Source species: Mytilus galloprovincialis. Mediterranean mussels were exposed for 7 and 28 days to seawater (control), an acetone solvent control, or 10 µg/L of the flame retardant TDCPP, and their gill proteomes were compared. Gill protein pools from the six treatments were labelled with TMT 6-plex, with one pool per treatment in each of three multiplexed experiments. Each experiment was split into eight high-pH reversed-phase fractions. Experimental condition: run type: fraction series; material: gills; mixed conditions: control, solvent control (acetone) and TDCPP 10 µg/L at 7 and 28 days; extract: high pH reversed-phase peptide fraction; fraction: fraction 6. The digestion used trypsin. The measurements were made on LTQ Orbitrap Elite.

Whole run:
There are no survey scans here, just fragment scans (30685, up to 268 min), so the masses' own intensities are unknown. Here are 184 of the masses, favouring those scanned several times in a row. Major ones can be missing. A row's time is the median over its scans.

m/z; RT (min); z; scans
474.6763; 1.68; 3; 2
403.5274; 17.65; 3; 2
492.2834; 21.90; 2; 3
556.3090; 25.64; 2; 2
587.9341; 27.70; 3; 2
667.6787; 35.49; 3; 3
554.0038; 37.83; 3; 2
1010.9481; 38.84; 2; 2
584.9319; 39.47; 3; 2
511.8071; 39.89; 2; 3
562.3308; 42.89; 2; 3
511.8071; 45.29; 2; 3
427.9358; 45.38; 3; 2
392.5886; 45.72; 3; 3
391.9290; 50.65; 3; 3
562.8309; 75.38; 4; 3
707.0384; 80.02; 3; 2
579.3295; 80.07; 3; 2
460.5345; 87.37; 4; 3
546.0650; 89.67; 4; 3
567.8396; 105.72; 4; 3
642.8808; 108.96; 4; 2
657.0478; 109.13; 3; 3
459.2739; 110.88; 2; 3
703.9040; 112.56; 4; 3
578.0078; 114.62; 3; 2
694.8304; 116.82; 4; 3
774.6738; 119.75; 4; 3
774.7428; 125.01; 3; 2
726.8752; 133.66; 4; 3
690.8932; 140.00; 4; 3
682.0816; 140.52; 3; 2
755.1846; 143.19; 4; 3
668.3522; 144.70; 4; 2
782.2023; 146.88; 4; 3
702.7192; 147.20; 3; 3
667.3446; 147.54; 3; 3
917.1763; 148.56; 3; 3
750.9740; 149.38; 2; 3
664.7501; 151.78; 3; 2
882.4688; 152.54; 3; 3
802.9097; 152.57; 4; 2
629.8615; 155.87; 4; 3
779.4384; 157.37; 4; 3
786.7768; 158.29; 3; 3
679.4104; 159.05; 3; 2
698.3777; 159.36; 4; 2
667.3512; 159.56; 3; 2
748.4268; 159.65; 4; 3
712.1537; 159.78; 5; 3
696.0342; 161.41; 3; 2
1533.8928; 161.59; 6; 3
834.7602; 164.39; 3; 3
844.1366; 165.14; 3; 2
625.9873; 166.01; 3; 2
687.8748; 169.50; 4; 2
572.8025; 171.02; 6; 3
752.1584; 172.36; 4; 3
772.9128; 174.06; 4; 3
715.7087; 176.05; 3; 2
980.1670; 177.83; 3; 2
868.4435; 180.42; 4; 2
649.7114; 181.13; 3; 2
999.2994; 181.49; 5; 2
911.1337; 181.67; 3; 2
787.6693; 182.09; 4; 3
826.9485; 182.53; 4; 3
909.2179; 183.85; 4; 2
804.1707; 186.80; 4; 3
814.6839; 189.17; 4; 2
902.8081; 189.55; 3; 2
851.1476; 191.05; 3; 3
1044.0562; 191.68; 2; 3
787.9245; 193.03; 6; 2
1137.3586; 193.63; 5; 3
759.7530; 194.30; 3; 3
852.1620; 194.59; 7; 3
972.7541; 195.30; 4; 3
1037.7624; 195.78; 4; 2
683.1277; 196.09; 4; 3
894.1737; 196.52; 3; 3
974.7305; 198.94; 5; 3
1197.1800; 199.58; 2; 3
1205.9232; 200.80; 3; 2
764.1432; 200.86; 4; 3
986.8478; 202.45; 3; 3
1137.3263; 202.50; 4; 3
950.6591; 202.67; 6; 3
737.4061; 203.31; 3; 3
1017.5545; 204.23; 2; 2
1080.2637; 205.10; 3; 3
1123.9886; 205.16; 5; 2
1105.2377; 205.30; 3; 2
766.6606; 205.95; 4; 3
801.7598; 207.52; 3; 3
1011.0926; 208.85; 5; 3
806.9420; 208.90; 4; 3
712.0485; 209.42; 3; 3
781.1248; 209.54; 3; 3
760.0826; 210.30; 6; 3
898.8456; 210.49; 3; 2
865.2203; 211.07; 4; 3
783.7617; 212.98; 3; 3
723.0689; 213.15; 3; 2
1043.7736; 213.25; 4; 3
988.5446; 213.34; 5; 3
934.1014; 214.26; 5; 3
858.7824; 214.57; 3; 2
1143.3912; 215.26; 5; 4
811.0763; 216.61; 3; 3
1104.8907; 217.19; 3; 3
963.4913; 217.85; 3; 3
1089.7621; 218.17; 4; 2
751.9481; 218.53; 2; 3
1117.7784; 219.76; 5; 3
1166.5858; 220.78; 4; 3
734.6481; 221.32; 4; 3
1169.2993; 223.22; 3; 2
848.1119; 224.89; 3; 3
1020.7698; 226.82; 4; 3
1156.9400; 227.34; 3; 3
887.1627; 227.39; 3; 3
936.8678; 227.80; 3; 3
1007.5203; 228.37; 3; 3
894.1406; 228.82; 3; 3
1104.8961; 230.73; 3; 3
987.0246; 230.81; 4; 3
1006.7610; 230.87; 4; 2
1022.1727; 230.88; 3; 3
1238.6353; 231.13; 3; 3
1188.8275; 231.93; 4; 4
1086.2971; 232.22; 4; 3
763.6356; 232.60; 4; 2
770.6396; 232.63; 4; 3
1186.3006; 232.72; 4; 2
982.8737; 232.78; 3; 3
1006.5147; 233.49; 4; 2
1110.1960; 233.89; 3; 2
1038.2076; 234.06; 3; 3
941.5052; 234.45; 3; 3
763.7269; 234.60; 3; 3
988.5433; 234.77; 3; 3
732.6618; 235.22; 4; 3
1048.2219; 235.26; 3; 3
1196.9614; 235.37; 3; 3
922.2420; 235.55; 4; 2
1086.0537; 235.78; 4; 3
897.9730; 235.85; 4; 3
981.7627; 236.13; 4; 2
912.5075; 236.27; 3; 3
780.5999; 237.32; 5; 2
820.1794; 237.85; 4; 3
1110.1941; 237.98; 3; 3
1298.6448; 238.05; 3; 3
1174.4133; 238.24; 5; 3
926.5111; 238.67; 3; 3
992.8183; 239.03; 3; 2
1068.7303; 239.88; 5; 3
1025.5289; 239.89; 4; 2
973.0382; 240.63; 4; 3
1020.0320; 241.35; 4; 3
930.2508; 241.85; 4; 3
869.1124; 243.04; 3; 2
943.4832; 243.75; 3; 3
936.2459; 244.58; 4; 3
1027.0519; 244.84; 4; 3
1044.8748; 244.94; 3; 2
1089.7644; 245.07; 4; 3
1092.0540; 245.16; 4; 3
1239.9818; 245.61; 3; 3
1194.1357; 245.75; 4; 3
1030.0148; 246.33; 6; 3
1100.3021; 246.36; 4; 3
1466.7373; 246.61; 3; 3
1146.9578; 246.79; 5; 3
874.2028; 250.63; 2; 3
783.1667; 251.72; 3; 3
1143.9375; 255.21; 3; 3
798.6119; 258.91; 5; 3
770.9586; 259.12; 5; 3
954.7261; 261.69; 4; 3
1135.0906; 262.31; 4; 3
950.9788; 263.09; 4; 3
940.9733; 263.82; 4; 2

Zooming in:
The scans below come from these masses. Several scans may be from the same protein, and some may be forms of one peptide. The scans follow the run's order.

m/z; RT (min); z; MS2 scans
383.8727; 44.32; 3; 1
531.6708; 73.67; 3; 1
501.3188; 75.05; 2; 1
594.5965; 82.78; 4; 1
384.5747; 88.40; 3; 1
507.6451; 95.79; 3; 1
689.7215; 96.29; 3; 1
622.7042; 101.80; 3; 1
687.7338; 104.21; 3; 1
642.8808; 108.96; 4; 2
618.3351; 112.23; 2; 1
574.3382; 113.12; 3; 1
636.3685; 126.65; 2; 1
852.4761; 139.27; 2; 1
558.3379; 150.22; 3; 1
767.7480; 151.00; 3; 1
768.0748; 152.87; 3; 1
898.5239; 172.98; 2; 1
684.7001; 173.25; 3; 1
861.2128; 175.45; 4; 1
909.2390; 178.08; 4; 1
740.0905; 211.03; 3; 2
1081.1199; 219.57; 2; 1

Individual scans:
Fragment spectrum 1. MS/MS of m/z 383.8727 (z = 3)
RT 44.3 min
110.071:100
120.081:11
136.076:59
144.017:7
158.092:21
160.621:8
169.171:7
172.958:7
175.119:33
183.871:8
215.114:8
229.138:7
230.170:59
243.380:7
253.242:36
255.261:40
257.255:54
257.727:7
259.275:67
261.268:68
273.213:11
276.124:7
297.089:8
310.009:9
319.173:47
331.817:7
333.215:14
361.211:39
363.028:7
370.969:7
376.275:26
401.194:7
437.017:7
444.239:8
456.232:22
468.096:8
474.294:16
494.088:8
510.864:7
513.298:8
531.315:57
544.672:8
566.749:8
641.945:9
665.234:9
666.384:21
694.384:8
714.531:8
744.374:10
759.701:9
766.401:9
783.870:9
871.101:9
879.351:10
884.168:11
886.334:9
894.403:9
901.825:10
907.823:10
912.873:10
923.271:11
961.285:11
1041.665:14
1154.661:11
Peptide matches:
#1 [TMT6plex]-MIGYHSGR, 99%
Protein: Neurotrypsin (MGAL_10B004920, A0A8B6GBY5)
Peaks accounted for:
- immonium H, 110.071
- immonium Y, 136.076
- tag ion, 230.170
- b3, 531.315
- y3, 319.173
- b1, 361.211
- y1, 175.119
- y4, 456.232
- y1-NH3, 158.092
- a4, 666.384
- b2, 474.294
- a1, 333.215
- b4, 694.384
- y2-NH3, 215.114

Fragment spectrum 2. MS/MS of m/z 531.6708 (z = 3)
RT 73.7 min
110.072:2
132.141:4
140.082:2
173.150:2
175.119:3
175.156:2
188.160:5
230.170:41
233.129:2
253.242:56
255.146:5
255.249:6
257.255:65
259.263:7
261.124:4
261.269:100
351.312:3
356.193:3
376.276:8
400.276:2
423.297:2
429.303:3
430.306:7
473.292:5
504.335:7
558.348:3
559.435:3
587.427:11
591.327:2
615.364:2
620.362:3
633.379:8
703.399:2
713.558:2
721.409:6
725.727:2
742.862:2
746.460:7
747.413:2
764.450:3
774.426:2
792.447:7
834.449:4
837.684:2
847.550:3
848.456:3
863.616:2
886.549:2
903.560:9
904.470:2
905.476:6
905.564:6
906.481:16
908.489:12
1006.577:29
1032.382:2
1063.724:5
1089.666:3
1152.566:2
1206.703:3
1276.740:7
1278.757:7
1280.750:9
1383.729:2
Peptide matches:
#1 [TMT6plex]-K[TMT6plex]PYIEQK[TMT6plex], 80%
Protein: Ubiquitin carboxyl-terminal hydrolase (MGAL_10B046550, A0A8B6DHW2), if the peptide is right
Peaks accounted for:
- tag ion, 230.170
- y6, 1006.577
- b1, 587.427
- y1, 376.276
- y3, 633.379
- y2, 504.335
- y4, 746.460
- a1, 559.435
- b3, 847.550
- b5, 1089.666
- y3-H2O, 615.364

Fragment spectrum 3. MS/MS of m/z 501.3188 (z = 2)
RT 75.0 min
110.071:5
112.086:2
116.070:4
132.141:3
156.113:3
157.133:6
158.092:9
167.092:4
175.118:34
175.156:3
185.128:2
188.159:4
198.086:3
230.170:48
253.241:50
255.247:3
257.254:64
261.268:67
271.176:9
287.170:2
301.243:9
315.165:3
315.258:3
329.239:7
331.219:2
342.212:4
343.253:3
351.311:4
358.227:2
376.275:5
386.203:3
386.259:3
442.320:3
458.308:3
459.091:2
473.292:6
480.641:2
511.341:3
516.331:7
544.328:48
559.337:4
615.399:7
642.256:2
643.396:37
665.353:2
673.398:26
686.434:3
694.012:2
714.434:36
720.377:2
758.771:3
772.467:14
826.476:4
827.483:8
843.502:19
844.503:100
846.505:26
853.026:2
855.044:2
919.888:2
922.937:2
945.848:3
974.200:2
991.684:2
Peptide matches:
#1 [TMT6plex]-VGSAVALR, 99%
Protein: C-terminal-binding protein 2 (MGAL_10B051671, A0A8B6H0Z8)
Peaks accounted for:
- tag ion, 230.170
- b4, 544.328
- b5, 643.396
- b6, 714.434
- y1, 175.118
- y7, 673.398
- y2-NH3, 271.176
- a1, 301.243
- y1-NH3, 158.092
- a5, 615.399
- b1, 329.239
- a4, 516.331
- b3, 473.292
- y3-NH3, 342.212
- a6, 686.434
- int. GSAV, 315.165
- y4, 458.308
- b2, 386.259
- immonium R-NH3, 112.086

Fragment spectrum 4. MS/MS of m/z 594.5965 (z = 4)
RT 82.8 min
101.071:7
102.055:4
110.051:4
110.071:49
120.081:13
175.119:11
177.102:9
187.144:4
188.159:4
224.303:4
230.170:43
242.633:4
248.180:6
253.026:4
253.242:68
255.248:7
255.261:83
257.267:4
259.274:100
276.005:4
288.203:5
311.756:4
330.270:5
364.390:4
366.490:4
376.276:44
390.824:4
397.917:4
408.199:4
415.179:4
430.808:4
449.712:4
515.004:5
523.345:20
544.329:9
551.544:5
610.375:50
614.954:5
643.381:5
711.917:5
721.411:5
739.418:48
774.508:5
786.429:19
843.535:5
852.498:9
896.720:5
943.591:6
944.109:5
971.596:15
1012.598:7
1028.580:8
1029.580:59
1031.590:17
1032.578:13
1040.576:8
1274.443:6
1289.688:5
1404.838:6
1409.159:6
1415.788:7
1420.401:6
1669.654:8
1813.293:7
Peptide matches:
#1 [TMT6plex]-K[TMT6plex]QQQHVQSTLESFK[TMT6plex], 99%
Protein: SH3 domain-binding glutamic acid-rich protein (MGAL_10B067948, A0A8B6E8T3)
Peaks accounted for:
- y3, 610.375
- immonium H, 110.071
- y4, 739.418
- y1, 376.276
- tag ion, 230.170
- y2, 523.345
- b4, 971.596
- immonium F, 120.081
- y5, 852.498
- y7, 1040.576
- immonium Q, 101.071
- b8-H2O, 1404.838
- y4-H2O, 721.411
- b8++, 711.917
- b3, 843.535
- immonium E, 102.055

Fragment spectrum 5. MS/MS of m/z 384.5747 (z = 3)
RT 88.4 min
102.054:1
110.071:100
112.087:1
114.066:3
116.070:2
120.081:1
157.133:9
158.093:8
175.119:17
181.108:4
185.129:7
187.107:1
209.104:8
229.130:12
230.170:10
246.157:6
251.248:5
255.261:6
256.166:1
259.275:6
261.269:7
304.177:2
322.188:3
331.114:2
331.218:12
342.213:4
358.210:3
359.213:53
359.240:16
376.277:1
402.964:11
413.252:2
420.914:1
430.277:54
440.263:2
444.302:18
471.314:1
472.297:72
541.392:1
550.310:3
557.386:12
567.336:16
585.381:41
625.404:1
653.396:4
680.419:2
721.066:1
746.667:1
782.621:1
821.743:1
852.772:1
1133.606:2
Peptide matches:
#1 [TMT6plex]-ELLHALAR, 99%
Protein: C2 domain-containing protein 3 (MGAL_10B066341, A0A8B6EWY9)
Peaks accounted for:
- immonium H, 110.071
- b2, 472.297
- y4, 430.277
- b1, 359.213
- b3, 585.381
- a2, 444.302
- y1, 175.119
- y5, 567.336
- y3, 359.240
- a3, 557.386
- y2-NH3, 229.130
- a1, 331.218
- tag ion, 230.170
- int. AL-CO, 157.133
- y1-NH3, 158.093
- int. HA, 209.104
- int. AL, 185.129
- y2, 246.157
- y3-NH3, 342.213
- int. HA-CO, 181.108
- int. LHA, 322.188
- y5-NH3, 550.310
- y6, 680.419
- y4-NH3, 413.252
- immonium R-NH3, 112.087
- immonium E, 102.054
- int. ALA, 256.166

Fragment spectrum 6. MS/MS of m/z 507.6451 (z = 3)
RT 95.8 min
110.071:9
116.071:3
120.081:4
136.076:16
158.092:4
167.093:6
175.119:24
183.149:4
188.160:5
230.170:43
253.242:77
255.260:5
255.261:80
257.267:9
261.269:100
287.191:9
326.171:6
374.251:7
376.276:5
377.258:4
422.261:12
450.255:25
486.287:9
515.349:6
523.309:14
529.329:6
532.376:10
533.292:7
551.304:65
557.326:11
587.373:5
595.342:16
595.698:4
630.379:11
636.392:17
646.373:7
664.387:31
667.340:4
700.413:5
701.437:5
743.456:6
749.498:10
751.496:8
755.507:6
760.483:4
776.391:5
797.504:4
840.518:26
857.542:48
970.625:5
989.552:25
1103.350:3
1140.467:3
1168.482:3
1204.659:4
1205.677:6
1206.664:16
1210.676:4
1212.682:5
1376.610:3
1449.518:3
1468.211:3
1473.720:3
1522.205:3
Peptide matches:
#1 [TMT6plex]-GYTIPLDK[TMT6plex]R, 99%
Protein: SNW domain-containing protein 1 (MGAL_10B070235, A0A8B6E4Q0)
Peaks accounted for:
- b3, 551.304
- y5, 857.542
- tag ion, 230.170
- b4, 664.387
- y5-NH3, 840.518
- b2, 450.255
- b7, 989.552
- y1, 175.119
- a4, 636.392
- immonium Y, 136.076
- a3, 523.309
- a2, 422.261
- y3-NH3, 630.379
- y2, 532.376
- b1, 287.191
- b4-H2O, 646.373
- b3-H2O, 533.292
- y4-NH3, 743.456
- y2-NH3, 515.349
- int. PLD, 326.171
- y6, 970.625
- y1-NH3, 158.092
- y4, 760.483

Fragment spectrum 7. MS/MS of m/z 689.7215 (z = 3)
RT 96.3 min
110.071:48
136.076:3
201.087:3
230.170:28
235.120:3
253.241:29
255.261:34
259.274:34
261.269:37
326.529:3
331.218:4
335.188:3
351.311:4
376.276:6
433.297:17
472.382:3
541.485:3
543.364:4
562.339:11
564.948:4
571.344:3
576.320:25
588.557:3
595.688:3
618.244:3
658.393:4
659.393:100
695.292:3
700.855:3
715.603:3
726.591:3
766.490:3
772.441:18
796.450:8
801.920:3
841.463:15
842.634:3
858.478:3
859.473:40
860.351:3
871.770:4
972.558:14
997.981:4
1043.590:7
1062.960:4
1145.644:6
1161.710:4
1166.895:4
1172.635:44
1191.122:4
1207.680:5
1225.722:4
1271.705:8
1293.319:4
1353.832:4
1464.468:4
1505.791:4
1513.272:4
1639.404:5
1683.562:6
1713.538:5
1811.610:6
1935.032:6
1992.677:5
Peptide matches:
#1 [TMT6plex]-TSTGPVSIAEVHPEGK[TMT6plex], 99%
Protein: Neurofilament medium polypeptide (Neurofilament 3) (MGAL_10B066059, A0A8B6BJC2)
Peaks accounted for:
- y4, 659.393
- immonium H, 110.071
- b10, 1172.635
- b7, 859.473
- tag ion, 230.170
- b4, 576.320
- b6, 772.441
- y2, 433.297
- b7-H2O, 841.463
- b8, 972.558
- y3, 562.339
- y5, 796.450
- b11, 1271.705
- b9, 1043.590
- y1, 376.276
- b1, 331.218
- int. HP, 235.120
- int. AE, 201.087

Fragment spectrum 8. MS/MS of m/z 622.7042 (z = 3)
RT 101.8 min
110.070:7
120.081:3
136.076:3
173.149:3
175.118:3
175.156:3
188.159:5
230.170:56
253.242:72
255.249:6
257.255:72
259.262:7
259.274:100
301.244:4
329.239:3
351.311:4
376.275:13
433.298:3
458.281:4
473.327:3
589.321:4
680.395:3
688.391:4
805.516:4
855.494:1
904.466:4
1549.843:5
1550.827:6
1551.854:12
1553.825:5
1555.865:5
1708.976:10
Peptide matches:
#1 [TMT6plex]-VEMVTDK[TMT6plex]ATGK[TMT6plex], 90%
Protein: Heterogeneous nuclear ribonucleoprotein A1/A3 (MGAL_10B015944, A0A8B6D225)
Peaks accounted for:
- tag ion, 230.170
- y1, 376.275
- b2, 458.281
- b3, 589.321
- a1, 301.244
- b6, 904.466
- b4, 688.391
- b1, 329.239
- y2, 433.298

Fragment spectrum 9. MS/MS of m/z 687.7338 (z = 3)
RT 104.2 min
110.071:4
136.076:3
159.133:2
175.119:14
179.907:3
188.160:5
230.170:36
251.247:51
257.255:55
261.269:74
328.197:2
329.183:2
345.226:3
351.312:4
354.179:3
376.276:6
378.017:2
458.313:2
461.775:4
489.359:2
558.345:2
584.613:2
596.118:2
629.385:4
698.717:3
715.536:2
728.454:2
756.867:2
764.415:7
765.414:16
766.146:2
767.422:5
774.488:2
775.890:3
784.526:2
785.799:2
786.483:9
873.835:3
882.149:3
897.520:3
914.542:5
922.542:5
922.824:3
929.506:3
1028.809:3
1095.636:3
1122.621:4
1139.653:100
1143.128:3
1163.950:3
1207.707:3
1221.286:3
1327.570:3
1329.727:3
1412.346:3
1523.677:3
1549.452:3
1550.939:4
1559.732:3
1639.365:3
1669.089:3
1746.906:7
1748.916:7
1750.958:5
Peptide matches:
#1 [TMT6plex]-YGK[TMT6plex]DPQQTVQLGLR, 90%
Protein: Eyes absent homolog (MGAL_10B028941, A0A8B6H3G3)
Peaks accounted for:
- y10, 1139.653
- tag ion, 230.170
- y1, 175.119
- y7, 786.483
- b4, 922.542
- y8, 914.542
- y10-NH3, 1122.621
- b4++, 461.775
- immonium Y, 136.076
- y3, 345.226
- y8-NH3, 897.520
- int. PQQ, 354.179
- y3-NH3, 328.197
- int. QTV, 329.183
- y4, 458.313

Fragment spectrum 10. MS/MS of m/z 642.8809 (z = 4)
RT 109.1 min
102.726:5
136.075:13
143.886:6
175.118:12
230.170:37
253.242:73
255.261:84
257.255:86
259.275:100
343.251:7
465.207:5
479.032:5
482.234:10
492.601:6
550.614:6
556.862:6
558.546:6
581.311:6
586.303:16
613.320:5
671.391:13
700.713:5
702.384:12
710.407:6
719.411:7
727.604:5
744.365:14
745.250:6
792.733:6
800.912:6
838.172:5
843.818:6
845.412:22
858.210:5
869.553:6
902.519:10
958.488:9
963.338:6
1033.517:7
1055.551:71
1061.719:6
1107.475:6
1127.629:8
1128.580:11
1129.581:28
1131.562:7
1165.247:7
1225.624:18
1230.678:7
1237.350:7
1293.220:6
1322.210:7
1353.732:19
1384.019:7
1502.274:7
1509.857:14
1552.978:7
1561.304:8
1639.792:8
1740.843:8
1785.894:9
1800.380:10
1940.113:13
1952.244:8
Peptide matches:
#1 [TMT6plex]-IETEK[TMT6plex]PK[TMT6plex]PITYVYGSR, 99%
Protein: Glucose-6-phosphate 1-dehydrogenase (MGAL_10B052569, A0A8B6F177)
Peaks accounted for:
- y9, 1055.551
- tag ion, 230.170
- y7, 845.412
- y6, 744.365
- y11, 1509.857
- immonium Y, 136.075
- y1, 175.118
- b4, 702.384
- y4, 482.234
- y8, 958.488
- b1, 343.251
- y4-NH3, 465.207

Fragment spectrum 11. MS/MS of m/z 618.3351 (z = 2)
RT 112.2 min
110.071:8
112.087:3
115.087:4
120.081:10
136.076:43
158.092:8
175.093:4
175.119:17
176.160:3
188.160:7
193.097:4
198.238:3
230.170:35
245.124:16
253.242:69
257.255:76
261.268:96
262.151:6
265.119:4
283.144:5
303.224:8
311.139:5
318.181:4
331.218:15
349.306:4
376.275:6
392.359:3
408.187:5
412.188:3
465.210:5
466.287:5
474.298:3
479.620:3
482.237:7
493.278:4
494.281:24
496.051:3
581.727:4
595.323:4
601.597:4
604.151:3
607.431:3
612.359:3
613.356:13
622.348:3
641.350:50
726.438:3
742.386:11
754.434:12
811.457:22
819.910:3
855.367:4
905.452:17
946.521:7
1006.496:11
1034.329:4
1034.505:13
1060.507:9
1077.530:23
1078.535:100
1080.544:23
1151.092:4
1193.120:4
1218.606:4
Peptide matches:
#1 [TMT6plex]-TYFIGYSR, 99%
Protein: Glucose-6-phosphate 1-dehydrogenase (MGAL_10B052569, A0A8B6F177)
Peaks accounted for:
- b3, 641.350
- immonium Y, 136.076
- tag ion, 230.170
- b2, 494.281
- b5, 811.457
- y1, 175.119
- y7, 905.452
- y2-NH3, 245.124
- b1, 331.218
- a3, 613.356
- b4, 754.434
- y6, 742.386
- immonium F, 120.081
- y1-NH3, 158.092
- a1, 303.224
- y4, 482.237
- y2, 262.151
- y4-NH3, 465.210
- y3-NH3, 408.187
- a2, 466.287
- y5, 595.323
- int. FIG, 318.181
- immonium R-NH3, 112.087
- a4, 726.438

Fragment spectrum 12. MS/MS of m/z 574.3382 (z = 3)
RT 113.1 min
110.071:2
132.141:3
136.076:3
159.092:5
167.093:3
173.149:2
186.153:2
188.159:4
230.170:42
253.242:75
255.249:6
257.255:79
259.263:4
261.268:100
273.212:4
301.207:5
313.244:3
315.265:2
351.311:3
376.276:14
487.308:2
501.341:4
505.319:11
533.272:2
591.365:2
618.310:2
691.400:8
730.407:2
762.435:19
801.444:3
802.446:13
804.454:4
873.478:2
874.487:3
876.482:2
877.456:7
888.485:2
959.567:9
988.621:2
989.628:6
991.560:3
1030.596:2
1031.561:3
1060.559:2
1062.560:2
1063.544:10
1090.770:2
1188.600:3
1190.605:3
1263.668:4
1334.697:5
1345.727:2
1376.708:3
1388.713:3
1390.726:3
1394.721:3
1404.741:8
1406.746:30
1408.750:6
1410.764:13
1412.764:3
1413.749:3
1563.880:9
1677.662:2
Peptide matches:
#1 [TMT6plex]-AK[TMT6plex]WDAWEK[TMT6plex], 99%
Protein: Diazepam-binding inhibitor (GABA receptor modulator, acyl-CoA-binding protein) (MGAL_10B017802, A0A8B6GG94)
Peaks accounted for:
- tag ion, 230.170
- y4, 762.435
- y1, 376.276
- y2, 505.319
- y6, 1063.544
- b4, 959.567
- y3, 691.400
- y5, 877.456
- immonium W, 159.092
- b1, 301.207
- a1, 273.212
- b5, 1030.596
- b7, 1345.727
- y2-H2O, 487.308

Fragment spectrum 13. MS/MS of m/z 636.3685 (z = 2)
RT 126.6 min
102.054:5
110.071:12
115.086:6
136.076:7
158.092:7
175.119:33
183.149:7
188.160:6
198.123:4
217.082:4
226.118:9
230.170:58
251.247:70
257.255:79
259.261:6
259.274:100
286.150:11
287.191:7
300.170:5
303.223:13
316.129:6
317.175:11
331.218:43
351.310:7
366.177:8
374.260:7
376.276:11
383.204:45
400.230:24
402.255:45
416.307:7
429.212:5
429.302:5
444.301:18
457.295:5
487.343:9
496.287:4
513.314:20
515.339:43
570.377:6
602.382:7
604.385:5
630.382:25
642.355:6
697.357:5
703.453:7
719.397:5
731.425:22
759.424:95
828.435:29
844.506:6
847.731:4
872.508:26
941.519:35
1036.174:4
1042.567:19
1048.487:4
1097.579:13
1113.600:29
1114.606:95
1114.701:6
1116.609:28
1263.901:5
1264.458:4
Peptide matches:
#1 [TMT6plex]-TIWEIPQR, 99%
Protein: mitogen-activated protein kinase (V9P9M1)
Peaks accounted for:
- b4, 759.424
- tag ion, 230.170
- y3-NH3, 383.204
- b1, 331.218
- y7, 941.519
- y1, 175.119
- y6, 828.435
- b5, 872.508
- b3, 630.382
- y3, 400.230
- a4, 731.425
- y4, 513.314
- b2, 444.301
- a1, 303.223
- y2-NH3, 286.150
- y1-NH3, 158.092
- a3, 602.382
- a2, 416.307
- y5, 642.355
- int. IWE, 429.212
- immonium E, 102.054
- y4-NH3, 496.287

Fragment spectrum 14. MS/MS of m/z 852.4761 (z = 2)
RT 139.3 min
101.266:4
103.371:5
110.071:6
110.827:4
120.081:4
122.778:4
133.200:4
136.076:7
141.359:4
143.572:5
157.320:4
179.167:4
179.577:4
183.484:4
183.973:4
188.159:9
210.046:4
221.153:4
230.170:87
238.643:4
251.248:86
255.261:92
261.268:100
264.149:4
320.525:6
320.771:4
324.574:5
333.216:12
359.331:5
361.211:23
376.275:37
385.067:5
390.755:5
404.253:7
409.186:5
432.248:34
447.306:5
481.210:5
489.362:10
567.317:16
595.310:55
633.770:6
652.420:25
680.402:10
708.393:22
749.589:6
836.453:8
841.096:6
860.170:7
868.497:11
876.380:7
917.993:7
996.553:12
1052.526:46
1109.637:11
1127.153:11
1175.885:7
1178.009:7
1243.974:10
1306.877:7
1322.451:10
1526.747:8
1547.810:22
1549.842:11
Peptide matches:
#1 [TMT6plex]-MAYIQTDYIK[TMT6plex], 99%
Protein: Uncharacterized protein (MGAL_10B091382, A0A8B6CJU8)
Peaks accounted for:
- tag ion, 230.170
- b3, 595.310
- b7, 1052.526
- y1, 376.275
- b2, 432.248
- y3, 652.420
- b1, 361.211
- b4, 708.393
- a3, 567.317
- y6, 996.553
- a1, 333.216
- y7, 1109.637
- y5, 868.497
- y2, 489.362
- a4, 680.402
- b5, 836.453
- a2, 404.253
- immonium Y, 136.076

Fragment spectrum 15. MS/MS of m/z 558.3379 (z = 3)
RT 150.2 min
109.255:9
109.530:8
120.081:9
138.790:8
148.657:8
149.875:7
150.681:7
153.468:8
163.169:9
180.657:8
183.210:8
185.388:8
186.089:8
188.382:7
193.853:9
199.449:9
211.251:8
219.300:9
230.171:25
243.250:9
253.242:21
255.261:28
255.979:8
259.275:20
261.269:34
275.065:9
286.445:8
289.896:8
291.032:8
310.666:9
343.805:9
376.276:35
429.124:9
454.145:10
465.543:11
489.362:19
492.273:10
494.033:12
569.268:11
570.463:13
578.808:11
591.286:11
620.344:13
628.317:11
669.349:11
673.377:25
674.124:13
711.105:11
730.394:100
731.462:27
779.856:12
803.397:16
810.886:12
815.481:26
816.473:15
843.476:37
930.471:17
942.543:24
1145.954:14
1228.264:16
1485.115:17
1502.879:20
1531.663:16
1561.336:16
Peptide matches:
#1 [TMT6plex]-QSLDGLVNQLK[TMT6plex], 99%
Protein: Dynein heavy chain 1, cytosolic (MGAL_10B092103, A0A8B6BSM2)
Peaks accounted for:
- b5, 730.394
- b6, 843.476
- y1, 376.276
- y4, 731.462
- a6, 815.481
- tag ion, 230.171
- b4, 673.377
- b7, 942.543
- y2, 489.362

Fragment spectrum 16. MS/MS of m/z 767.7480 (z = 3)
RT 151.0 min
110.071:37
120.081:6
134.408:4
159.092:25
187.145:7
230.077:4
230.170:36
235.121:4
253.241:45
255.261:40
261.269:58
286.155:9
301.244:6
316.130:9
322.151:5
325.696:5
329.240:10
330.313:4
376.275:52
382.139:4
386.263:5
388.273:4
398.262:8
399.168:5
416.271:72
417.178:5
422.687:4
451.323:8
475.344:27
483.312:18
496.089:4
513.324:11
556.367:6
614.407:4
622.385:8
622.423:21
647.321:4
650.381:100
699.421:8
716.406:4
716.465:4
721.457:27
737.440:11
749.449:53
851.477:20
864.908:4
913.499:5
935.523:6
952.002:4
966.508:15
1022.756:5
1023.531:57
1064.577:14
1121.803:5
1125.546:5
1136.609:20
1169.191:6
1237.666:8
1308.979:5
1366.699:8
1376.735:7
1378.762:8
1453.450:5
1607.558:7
Peptide matches:
#1 [TMT6plex]-VSPHVWETLGDNDFVK[TMT6plex], 99%
Protein: Phosphoenolpyruvate carboxykinase (G5D8W7)
Peaks accounted for:
- b4, 650.381
- b2, 416.271
- y7, 1023.531
- b5, 749.449
- y1, 376.275
- immonium H, 110.071
- tag ion, 230.170
- y2, 475.344
- a5, 721.457
- immonium W, 159.092
- y5, 851.477
- y8, 1136.609
- y6, 966.508
- b7, 1064.577
- b3, 513.324
- y4, 737.440
- b1, 329.240
- int. VW, 286.155
- int. WE, 316.130
- a4, 622.385
- b2-H2O, 398.262
- y9, 1237.666
- y10, 1366.699
- b6, 935.523
- a1, 301.244
- immonium F, 120.081
- int. WET, 417.178
- int. WET-H2O, 399.168
- int. SPH, 322.151
- b4++, 325.696
- int. DN, 230.077
- int. PH, 235.121
- a2, 388.273

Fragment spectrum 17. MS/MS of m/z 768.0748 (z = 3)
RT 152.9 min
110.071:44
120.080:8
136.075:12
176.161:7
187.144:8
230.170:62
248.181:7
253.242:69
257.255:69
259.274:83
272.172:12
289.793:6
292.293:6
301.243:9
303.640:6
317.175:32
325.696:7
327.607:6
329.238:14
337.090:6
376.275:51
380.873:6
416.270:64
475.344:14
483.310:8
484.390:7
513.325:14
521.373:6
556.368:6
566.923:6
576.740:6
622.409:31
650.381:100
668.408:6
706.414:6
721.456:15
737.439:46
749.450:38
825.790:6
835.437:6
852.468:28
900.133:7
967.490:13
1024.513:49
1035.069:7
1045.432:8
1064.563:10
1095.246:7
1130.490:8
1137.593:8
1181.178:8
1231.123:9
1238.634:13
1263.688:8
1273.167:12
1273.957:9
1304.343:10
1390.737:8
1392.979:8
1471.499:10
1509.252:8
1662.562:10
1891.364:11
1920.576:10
Against scan 16, the neutral mass is about 0.98 Da heavier. Shared peaks include scan 16's b3, b4, b4++, b5, b7, y1, y2 and y4. Shifted by that mass: that scan's y5 to 852.468, y6 to 967.490, y7 to 1024.513, y8 to 1137.593, y9 to 1238.634.
Peptide matches:
#1 [TMT6plex]-VSPHVWETLGDN[Deamidated]DFVK[TMT6plex], 99%
Protein: Phosphoenolpyruvate carboxykinase (G5D8W7)
Peaks accounted for:
- b4, 650.381
- b2, 416.270
- tag ion, 230.170
- y1, 376.275
- y7, 1024.513
- y4, 737.439
- immonium H, 110.071
- b5, 749.450
- y3, 622.409
- y5, 852.468
- a5, 721.456
- b1, 329.238
- b3, 513.325
- y2, 475.344
- y6, 967.490
- y9, 1238.634
- b7, 1064.563
- a1, 301.243
- y8, 1137.593
- immonium F, 120.080
- b4++, 325.696
- y5-NH3, 835.437

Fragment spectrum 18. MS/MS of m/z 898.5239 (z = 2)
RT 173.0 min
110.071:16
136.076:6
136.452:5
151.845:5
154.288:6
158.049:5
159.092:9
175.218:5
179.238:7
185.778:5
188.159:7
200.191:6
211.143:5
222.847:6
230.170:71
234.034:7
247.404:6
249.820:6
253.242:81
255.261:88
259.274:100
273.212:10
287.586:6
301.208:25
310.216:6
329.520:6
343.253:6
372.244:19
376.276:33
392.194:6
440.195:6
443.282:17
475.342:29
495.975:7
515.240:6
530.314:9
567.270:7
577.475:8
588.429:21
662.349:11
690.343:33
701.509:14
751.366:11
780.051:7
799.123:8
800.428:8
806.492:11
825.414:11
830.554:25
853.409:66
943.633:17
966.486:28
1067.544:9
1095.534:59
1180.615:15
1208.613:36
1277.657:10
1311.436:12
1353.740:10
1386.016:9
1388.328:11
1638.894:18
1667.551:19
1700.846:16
Peptide matches:
#1 [TMT6plex]-AAASC[Carbamidomethyl]YIELIVK[TMT6plex], 99%
Protein: Coatomer subunit beta (MGAL_10B014351, A0A8B6F1F4)
Peaks accounted for:
- tag ion, 230.170
- b6, 853.409
- b8, 1095.534
- b9, 1208.613
- y1, 376.276
- b5, 690.343
- y2, 475.342
- b7, 966.486
- y5, 830.554
- b1, 301.208
- y3, 588.429
- b2, 372.244
- b3, 443.282
- y6, 943.633
- a9, 1180.615
- y4, 701.509
- a6, 825.414
- a5, 662.349
- a1, 273.212
- a8, 1067.544
- b4, 530.314
- immonium Y, 136.076

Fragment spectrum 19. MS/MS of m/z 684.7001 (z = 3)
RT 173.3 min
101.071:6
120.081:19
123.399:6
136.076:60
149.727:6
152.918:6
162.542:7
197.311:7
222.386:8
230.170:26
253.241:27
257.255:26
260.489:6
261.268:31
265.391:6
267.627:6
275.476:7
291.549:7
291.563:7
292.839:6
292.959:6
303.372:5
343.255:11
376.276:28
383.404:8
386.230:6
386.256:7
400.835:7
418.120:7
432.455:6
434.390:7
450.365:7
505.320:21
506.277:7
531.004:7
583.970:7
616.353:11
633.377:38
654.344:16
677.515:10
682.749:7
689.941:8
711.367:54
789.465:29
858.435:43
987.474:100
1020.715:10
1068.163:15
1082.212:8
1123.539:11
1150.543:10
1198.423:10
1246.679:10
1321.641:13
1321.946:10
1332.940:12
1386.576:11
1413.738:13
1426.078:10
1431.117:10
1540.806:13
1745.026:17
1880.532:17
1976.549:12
Peptide matches:
#1 [TMT6plex]-FNYGFEYLGVQEK[TMT6plex], 99%
Protein: Dynein heavy chain 1, cytosolic (MGAL_10B092103, A0A8B6BSM2)
Peaks accounted for:
- b6, 987.474
- immonium Y, 136.076
- b4, 711.367
- b5, 858.435
- y3, 633.377
- y5, 789.465
- y1, 376.276
- tag ion, 230.170
- y2, 505.320
- immonium F, 120.081
- b3, 654.344
- y3-NH3, 616.353
- b7, 1150.543
- immonium Q, 101.071
- y5-H2O++, 386.230

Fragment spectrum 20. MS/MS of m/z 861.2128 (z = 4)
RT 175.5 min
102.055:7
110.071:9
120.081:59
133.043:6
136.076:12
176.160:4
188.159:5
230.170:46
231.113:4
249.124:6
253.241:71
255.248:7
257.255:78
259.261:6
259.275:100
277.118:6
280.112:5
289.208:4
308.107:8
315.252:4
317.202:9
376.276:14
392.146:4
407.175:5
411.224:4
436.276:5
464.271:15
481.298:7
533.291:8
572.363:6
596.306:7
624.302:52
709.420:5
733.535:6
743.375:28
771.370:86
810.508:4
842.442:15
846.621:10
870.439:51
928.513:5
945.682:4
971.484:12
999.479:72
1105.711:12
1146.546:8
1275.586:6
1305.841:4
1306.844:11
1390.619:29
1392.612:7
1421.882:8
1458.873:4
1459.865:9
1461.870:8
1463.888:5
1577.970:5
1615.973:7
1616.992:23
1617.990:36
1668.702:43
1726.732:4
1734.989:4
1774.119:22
Peptide matches:
#1 [TMT6plex]-SFC[Carbamidomethyl]FVEFEDYDPVDK[TMT6plex]C[Carbamidomethyl]VLK[TMT6plex]K[TMT6plex], 99%
Protein: Heterogeneous nuclear ribonucleoprotein A1/A3 (MGAL_10B015944, A0A8B6D225)
Peaks accounted for:
- b4, 771.370
- b6, 999.479
- immonium F, 120.081
- b3, 624.302
- b5, 870.439
- tag ion, 230.170
- b11, 1668.702
- b9, 1390.619
- a4, 743.375
- y9, 1774.119
- b2, 464.271
- a5, 842.442
- y1, 376.276
- y5, 1105.711
- immonium Y, 136.076
- a6, 971.484
- y3, 846.621
- b1, 317.202
- b7, 1146.546
- int. FC[Carbamidomethyl], 308.107
- a3, 596.306
- immonium E, 102.055
- immonium C(cam), 133.043
- int. VDK[TMT6plex], 572.363
- b8, 1275.586
- y2, 733.535
- int. EF-CO, 249.124
- int. EF, 277.118
- int. PVDK[TMT6plex]C[Carbamidomethyl]V, 928.513
- a2, 436.276
- int. C[Carbamidomethyl]FV, 407.175
- int. FC[Carbamidomethyl]-CO, 280.112
- int. FED, 392.146
- y4, 945.682
- a1, 289.208

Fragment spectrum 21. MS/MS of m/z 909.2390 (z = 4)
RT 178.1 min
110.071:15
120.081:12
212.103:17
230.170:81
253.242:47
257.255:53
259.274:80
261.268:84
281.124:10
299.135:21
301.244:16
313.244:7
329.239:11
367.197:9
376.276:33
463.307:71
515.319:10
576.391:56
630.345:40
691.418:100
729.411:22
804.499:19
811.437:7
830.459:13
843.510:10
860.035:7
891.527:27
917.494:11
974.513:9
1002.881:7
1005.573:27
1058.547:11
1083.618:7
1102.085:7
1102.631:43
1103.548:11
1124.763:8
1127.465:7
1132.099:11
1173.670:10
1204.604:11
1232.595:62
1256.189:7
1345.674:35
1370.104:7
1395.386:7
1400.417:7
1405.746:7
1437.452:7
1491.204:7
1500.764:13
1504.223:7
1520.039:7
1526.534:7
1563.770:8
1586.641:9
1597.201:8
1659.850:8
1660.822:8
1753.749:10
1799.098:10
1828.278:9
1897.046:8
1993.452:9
Peptide matches:
#1 [TMT6plex]-VWDVTSGEEIHK[TMT6plex]FEFPTAPNSIDISK[TMT6plex], 99%
Protein: Serine-threonine kinase receptor-associated protein (MGAL_10B036126, A0A8B6CJ13)
Peaks accounted for:
- y4, 691.418
- tag ion, 230.170
- y2, 463.307
- b9, 1232.595
- y3, 576.391
- y8, 1102.631
- b3, 630.345
- b10, 1345.674
- y1, 376.276
- y7, 1005.573
- y6, 891.527
- b4, 729.411
- int. PNS, 299.135
- y5, 804.499
- int. PN, 212.103
- a1, 301.244
- immonium H, 110.071
- b5, 830.459
- immonium F, 120.081
- b14++, 1058.547
- a9, 1204.604
- b1, 329.239
- b6, 917.494
- b8, 1103.548
- b15++, 1132.099
- b2, 515.319
- y9, 1173.670
- int. PNS-H2O, 281.124
- int. PTAP, 367.197
- b7, 974.513

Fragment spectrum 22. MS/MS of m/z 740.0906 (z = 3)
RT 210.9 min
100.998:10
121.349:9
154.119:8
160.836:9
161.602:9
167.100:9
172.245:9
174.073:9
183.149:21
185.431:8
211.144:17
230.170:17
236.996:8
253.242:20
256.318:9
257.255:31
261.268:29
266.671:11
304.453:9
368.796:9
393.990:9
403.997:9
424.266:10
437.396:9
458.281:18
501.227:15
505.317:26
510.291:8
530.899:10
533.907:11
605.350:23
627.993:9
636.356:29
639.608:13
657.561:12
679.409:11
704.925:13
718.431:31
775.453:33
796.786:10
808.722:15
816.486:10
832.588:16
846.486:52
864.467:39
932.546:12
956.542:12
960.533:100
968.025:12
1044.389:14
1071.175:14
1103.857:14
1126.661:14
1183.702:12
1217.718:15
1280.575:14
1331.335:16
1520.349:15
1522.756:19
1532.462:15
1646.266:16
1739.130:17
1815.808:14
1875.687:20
Peptide matches:
#1 [TMT6plex]-EVFIGANPLAIDLMEK[TMT6plex], 99%
Protein: mitogen-activated protein kinase (V9P9M1)
Peaks accounted for:
- b7, 960.533
- b6, 846.486
- y5, 864.467
- b5, 775.453
- b4, 718.431
- y3, 636.356
- y2, 505.317
- b3, 605.350
- b2, 458.281
- tag ion, 230.170
- int. PLAID, 510.291

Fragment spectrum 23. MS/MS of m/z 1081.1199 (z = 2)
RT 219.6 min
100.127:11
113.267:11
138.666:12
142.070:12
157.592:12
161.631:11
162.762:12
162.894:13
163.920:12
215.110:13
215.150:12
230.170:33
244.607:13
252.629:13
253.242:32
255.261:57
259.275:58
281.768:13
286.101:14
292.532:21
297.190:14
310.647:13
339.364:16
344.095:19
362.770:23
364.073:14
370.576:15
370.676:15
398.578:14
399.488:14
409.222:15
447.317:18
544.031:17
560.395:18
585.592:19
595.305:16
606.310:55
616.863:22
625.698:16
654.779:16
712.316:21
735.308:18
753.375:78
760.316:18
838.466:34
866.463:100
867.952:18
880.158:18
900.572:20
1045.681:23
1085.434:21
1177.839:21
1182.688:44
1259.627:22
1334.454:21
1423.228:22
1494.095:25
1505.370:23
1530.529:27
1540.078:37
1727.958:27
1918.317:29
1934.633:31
Peptide matches:
#1 [TMT6plex]-NFDFLIPDAPELIAK[TMT6plex], 90%
Protein: Coatomer subunit beta (MGAL_10B014351, A0A8B6F1F4)
Peaks accounted for:
- b5, 866.463
- b4, 753.375
- b3, 606.310
- y9, 1182.688
- a5, 838.466
- tag ion, 230.170
- y2, 447.317
- y3, 560.395

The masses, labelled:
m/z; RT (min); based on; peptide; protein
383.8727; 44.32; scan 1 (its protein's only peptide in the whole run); [TMT6plex]-MIGYHSGR; Neurotrypsin (A0A8B6GBY5) (rests on one peptide)
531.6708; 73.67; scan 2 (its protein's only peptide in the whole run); [TMT6plex]-K[TMT6plex]PYIEQK[TMT6plex] (uncertain); Ubiquitin carboxyl-terminal hydrolase (A0A8B6DHW2), if the peptide is right (rests on one peptide)
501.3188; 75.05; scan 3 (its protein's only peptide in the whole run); [TMT6plex]-VGSAVALR; C-terminal-binding protein 2 (A0A8B6H0Z8) (rests on one peptide)
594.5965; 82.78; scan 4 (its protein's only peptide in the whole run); [TMT6plex]-K[TMT6plex]QQQHVQSTLESFK[TMT6plex]; SH3 domain-binding glutamic acid-rich protein (A0A8B6E8T3) (rests on one peptide)
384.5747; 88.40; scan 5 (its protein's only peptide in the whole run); [TMT6plex]-ELLHALAR; C2 domain-containing protein 3 (A0A8B6EWY9) (rests on one peptide)
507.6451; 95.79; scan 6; [TMT6plex]-GYTIPLDK[TMT6plex]R; SNW domain-containing protein 1 (A0A8B6E4Q0)
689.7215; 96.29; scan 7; [TMT6plex]-TSTGPVSIAEVHPEGK[TMT6plex]; Neurofilament medium polypeptide (Neurofilament 3) (A0A8B6BJC2)
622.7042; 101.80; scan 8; [TMT6plex]-VEMVTDK[TMT6plex]ATGK[TMT6plex]; Heterogeneous nuclear ribonucleoprotein A1/A3 (A0A8B6D225)
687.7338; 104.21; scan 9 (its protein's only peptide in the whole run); [TMT6plex]-YGK[TMT6plex]DPQQTVQLGLR; Eyes absent homolog (A0A8B6H3G3) (rests on one peptide)
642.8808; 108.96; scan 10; [TMT6plex]-IETEK[TMT6plex]PK[TMT6plex]PITYVYGSR; Glucose-6-phosphate 1-dehydrogenase (A0A8B6F177)
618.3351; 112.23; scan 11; [TMT6plex]-TYFIGYSR; Glucose-6-phosphate 1-dehydrogenase (A0A8B6F177)
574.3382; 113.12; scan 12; [TMT6plex]-AK[TMT6plex]WDAWEK[TMT6plex]; Diazepam-binding inhibitor (GABA receptor modulator, acyl-CoA-binding protein) (A0A8B6GG94)
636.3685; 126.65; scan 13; [TMT6plex]-TIWEIPQR; mitogen-activated protein kinase (V9P9M1)
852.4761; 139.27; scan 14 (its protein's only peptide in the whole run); [TMT6plex]-MAYIQTDYIK[TMT6plex]; Uncharacterized protein (A0A8B6CJU8) (rests on one peptide)
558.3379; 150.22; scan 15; [TMT6plex]-QSLDGLVNQLK[TMT6plex]; Dynein heavy chain 1, cytosolic (A0A8B6BSM2)
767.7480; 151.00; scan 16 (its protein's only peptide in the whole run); [TMT6plex]-VSPHVWETLGDNDFVK[TMT6plex]; Phosphoenolpyruvate carboxykinase (G5D8W7) (rests on one peptide)
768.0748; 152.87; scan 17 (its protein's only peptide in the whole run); [TMT6plex]-VSPHVWETLGDN[Deamidated]DFVK[TMT6plex]; Phosphoenolpyruvate carboxykinase (G5D8W7) (rests on one peptide)
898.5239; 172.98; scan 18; [TMT6plex]-AAASC[Carbamidomethyl]YIELIVK[TMT6plex]; Coatomer subunit beta (A0A8B6F1F4)
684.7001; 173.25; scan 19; [TMT6plex]-FNYGFEYLGVQEK[TMT6plex]; Dynein heavy chain 1, cytosolic (A0A8B6BSM2)
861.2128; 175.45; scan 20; [TMT6plex]-SFC[Carbamidomethyl]FVEFEDYDPVDK[TMT6plex]C[Carbamidomethyl]VLK[TMT6plex]K[TMT6plex]; Heterogeneous nuclear ribonucleoprotein A1/A3 (A0A8B6D225)
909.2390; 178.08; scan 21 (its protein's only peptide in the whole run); [TMT6plex]-VWDVTSGEEIHK[TMT6plex]FEFPTAPNSIDISK[TMT6plex]; Serine-threonine kinase receptor-associated protein (A0A8B6CJ13) (rests on one peptide)
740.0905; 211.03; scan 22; [TMT6plex]-EVFIGANPLAIDLMEK[TMT6plex]; mitogen-activated protein kinase (V9P9M1)
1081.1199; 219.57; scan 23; [TMT6plex]-NFDFLIPDAPELIAK[TMT6plex]; Coatomer subunit beta (A0A8B6F1F4)

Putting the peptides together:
- Scans 8 and 20: 2 peptides of Heterogeneous nuclear ribonucleoprotein A1/A3 (MGAL_10B015944, A0A8B6D225). These scans cover residues 158-168 and 171-190 of its 355 residues.
- Scans 10 and 11: 2 peptides of Glucose-6-phosphate 1-dehydrogenase (MGAL_10B052569, A0A8B6F177). These scans cover residues 99-106 and 505-520 of its 551 residues.
- Scans 13 and 22: 2 peptides of mitogen-activated protein kinase (V9P9M1). These scans cover residues 18-25 and 274-289 of its 353 residues.
- Scans 15 and 19: 2 peptides of Dynein heavy chain 1, cytosolic (MGAL_10B092103, A0A8B6BSM2). These scans cover residues 1250-1260 and 1732-1744 of its 2033 residues.
- Scans 18 and 23: 2 peptides of Coatomer subunit beta (MGAL_10B014351, A0A8B6F1F4). These scans cover residues 186-200 and 301-312 of its 977 residues.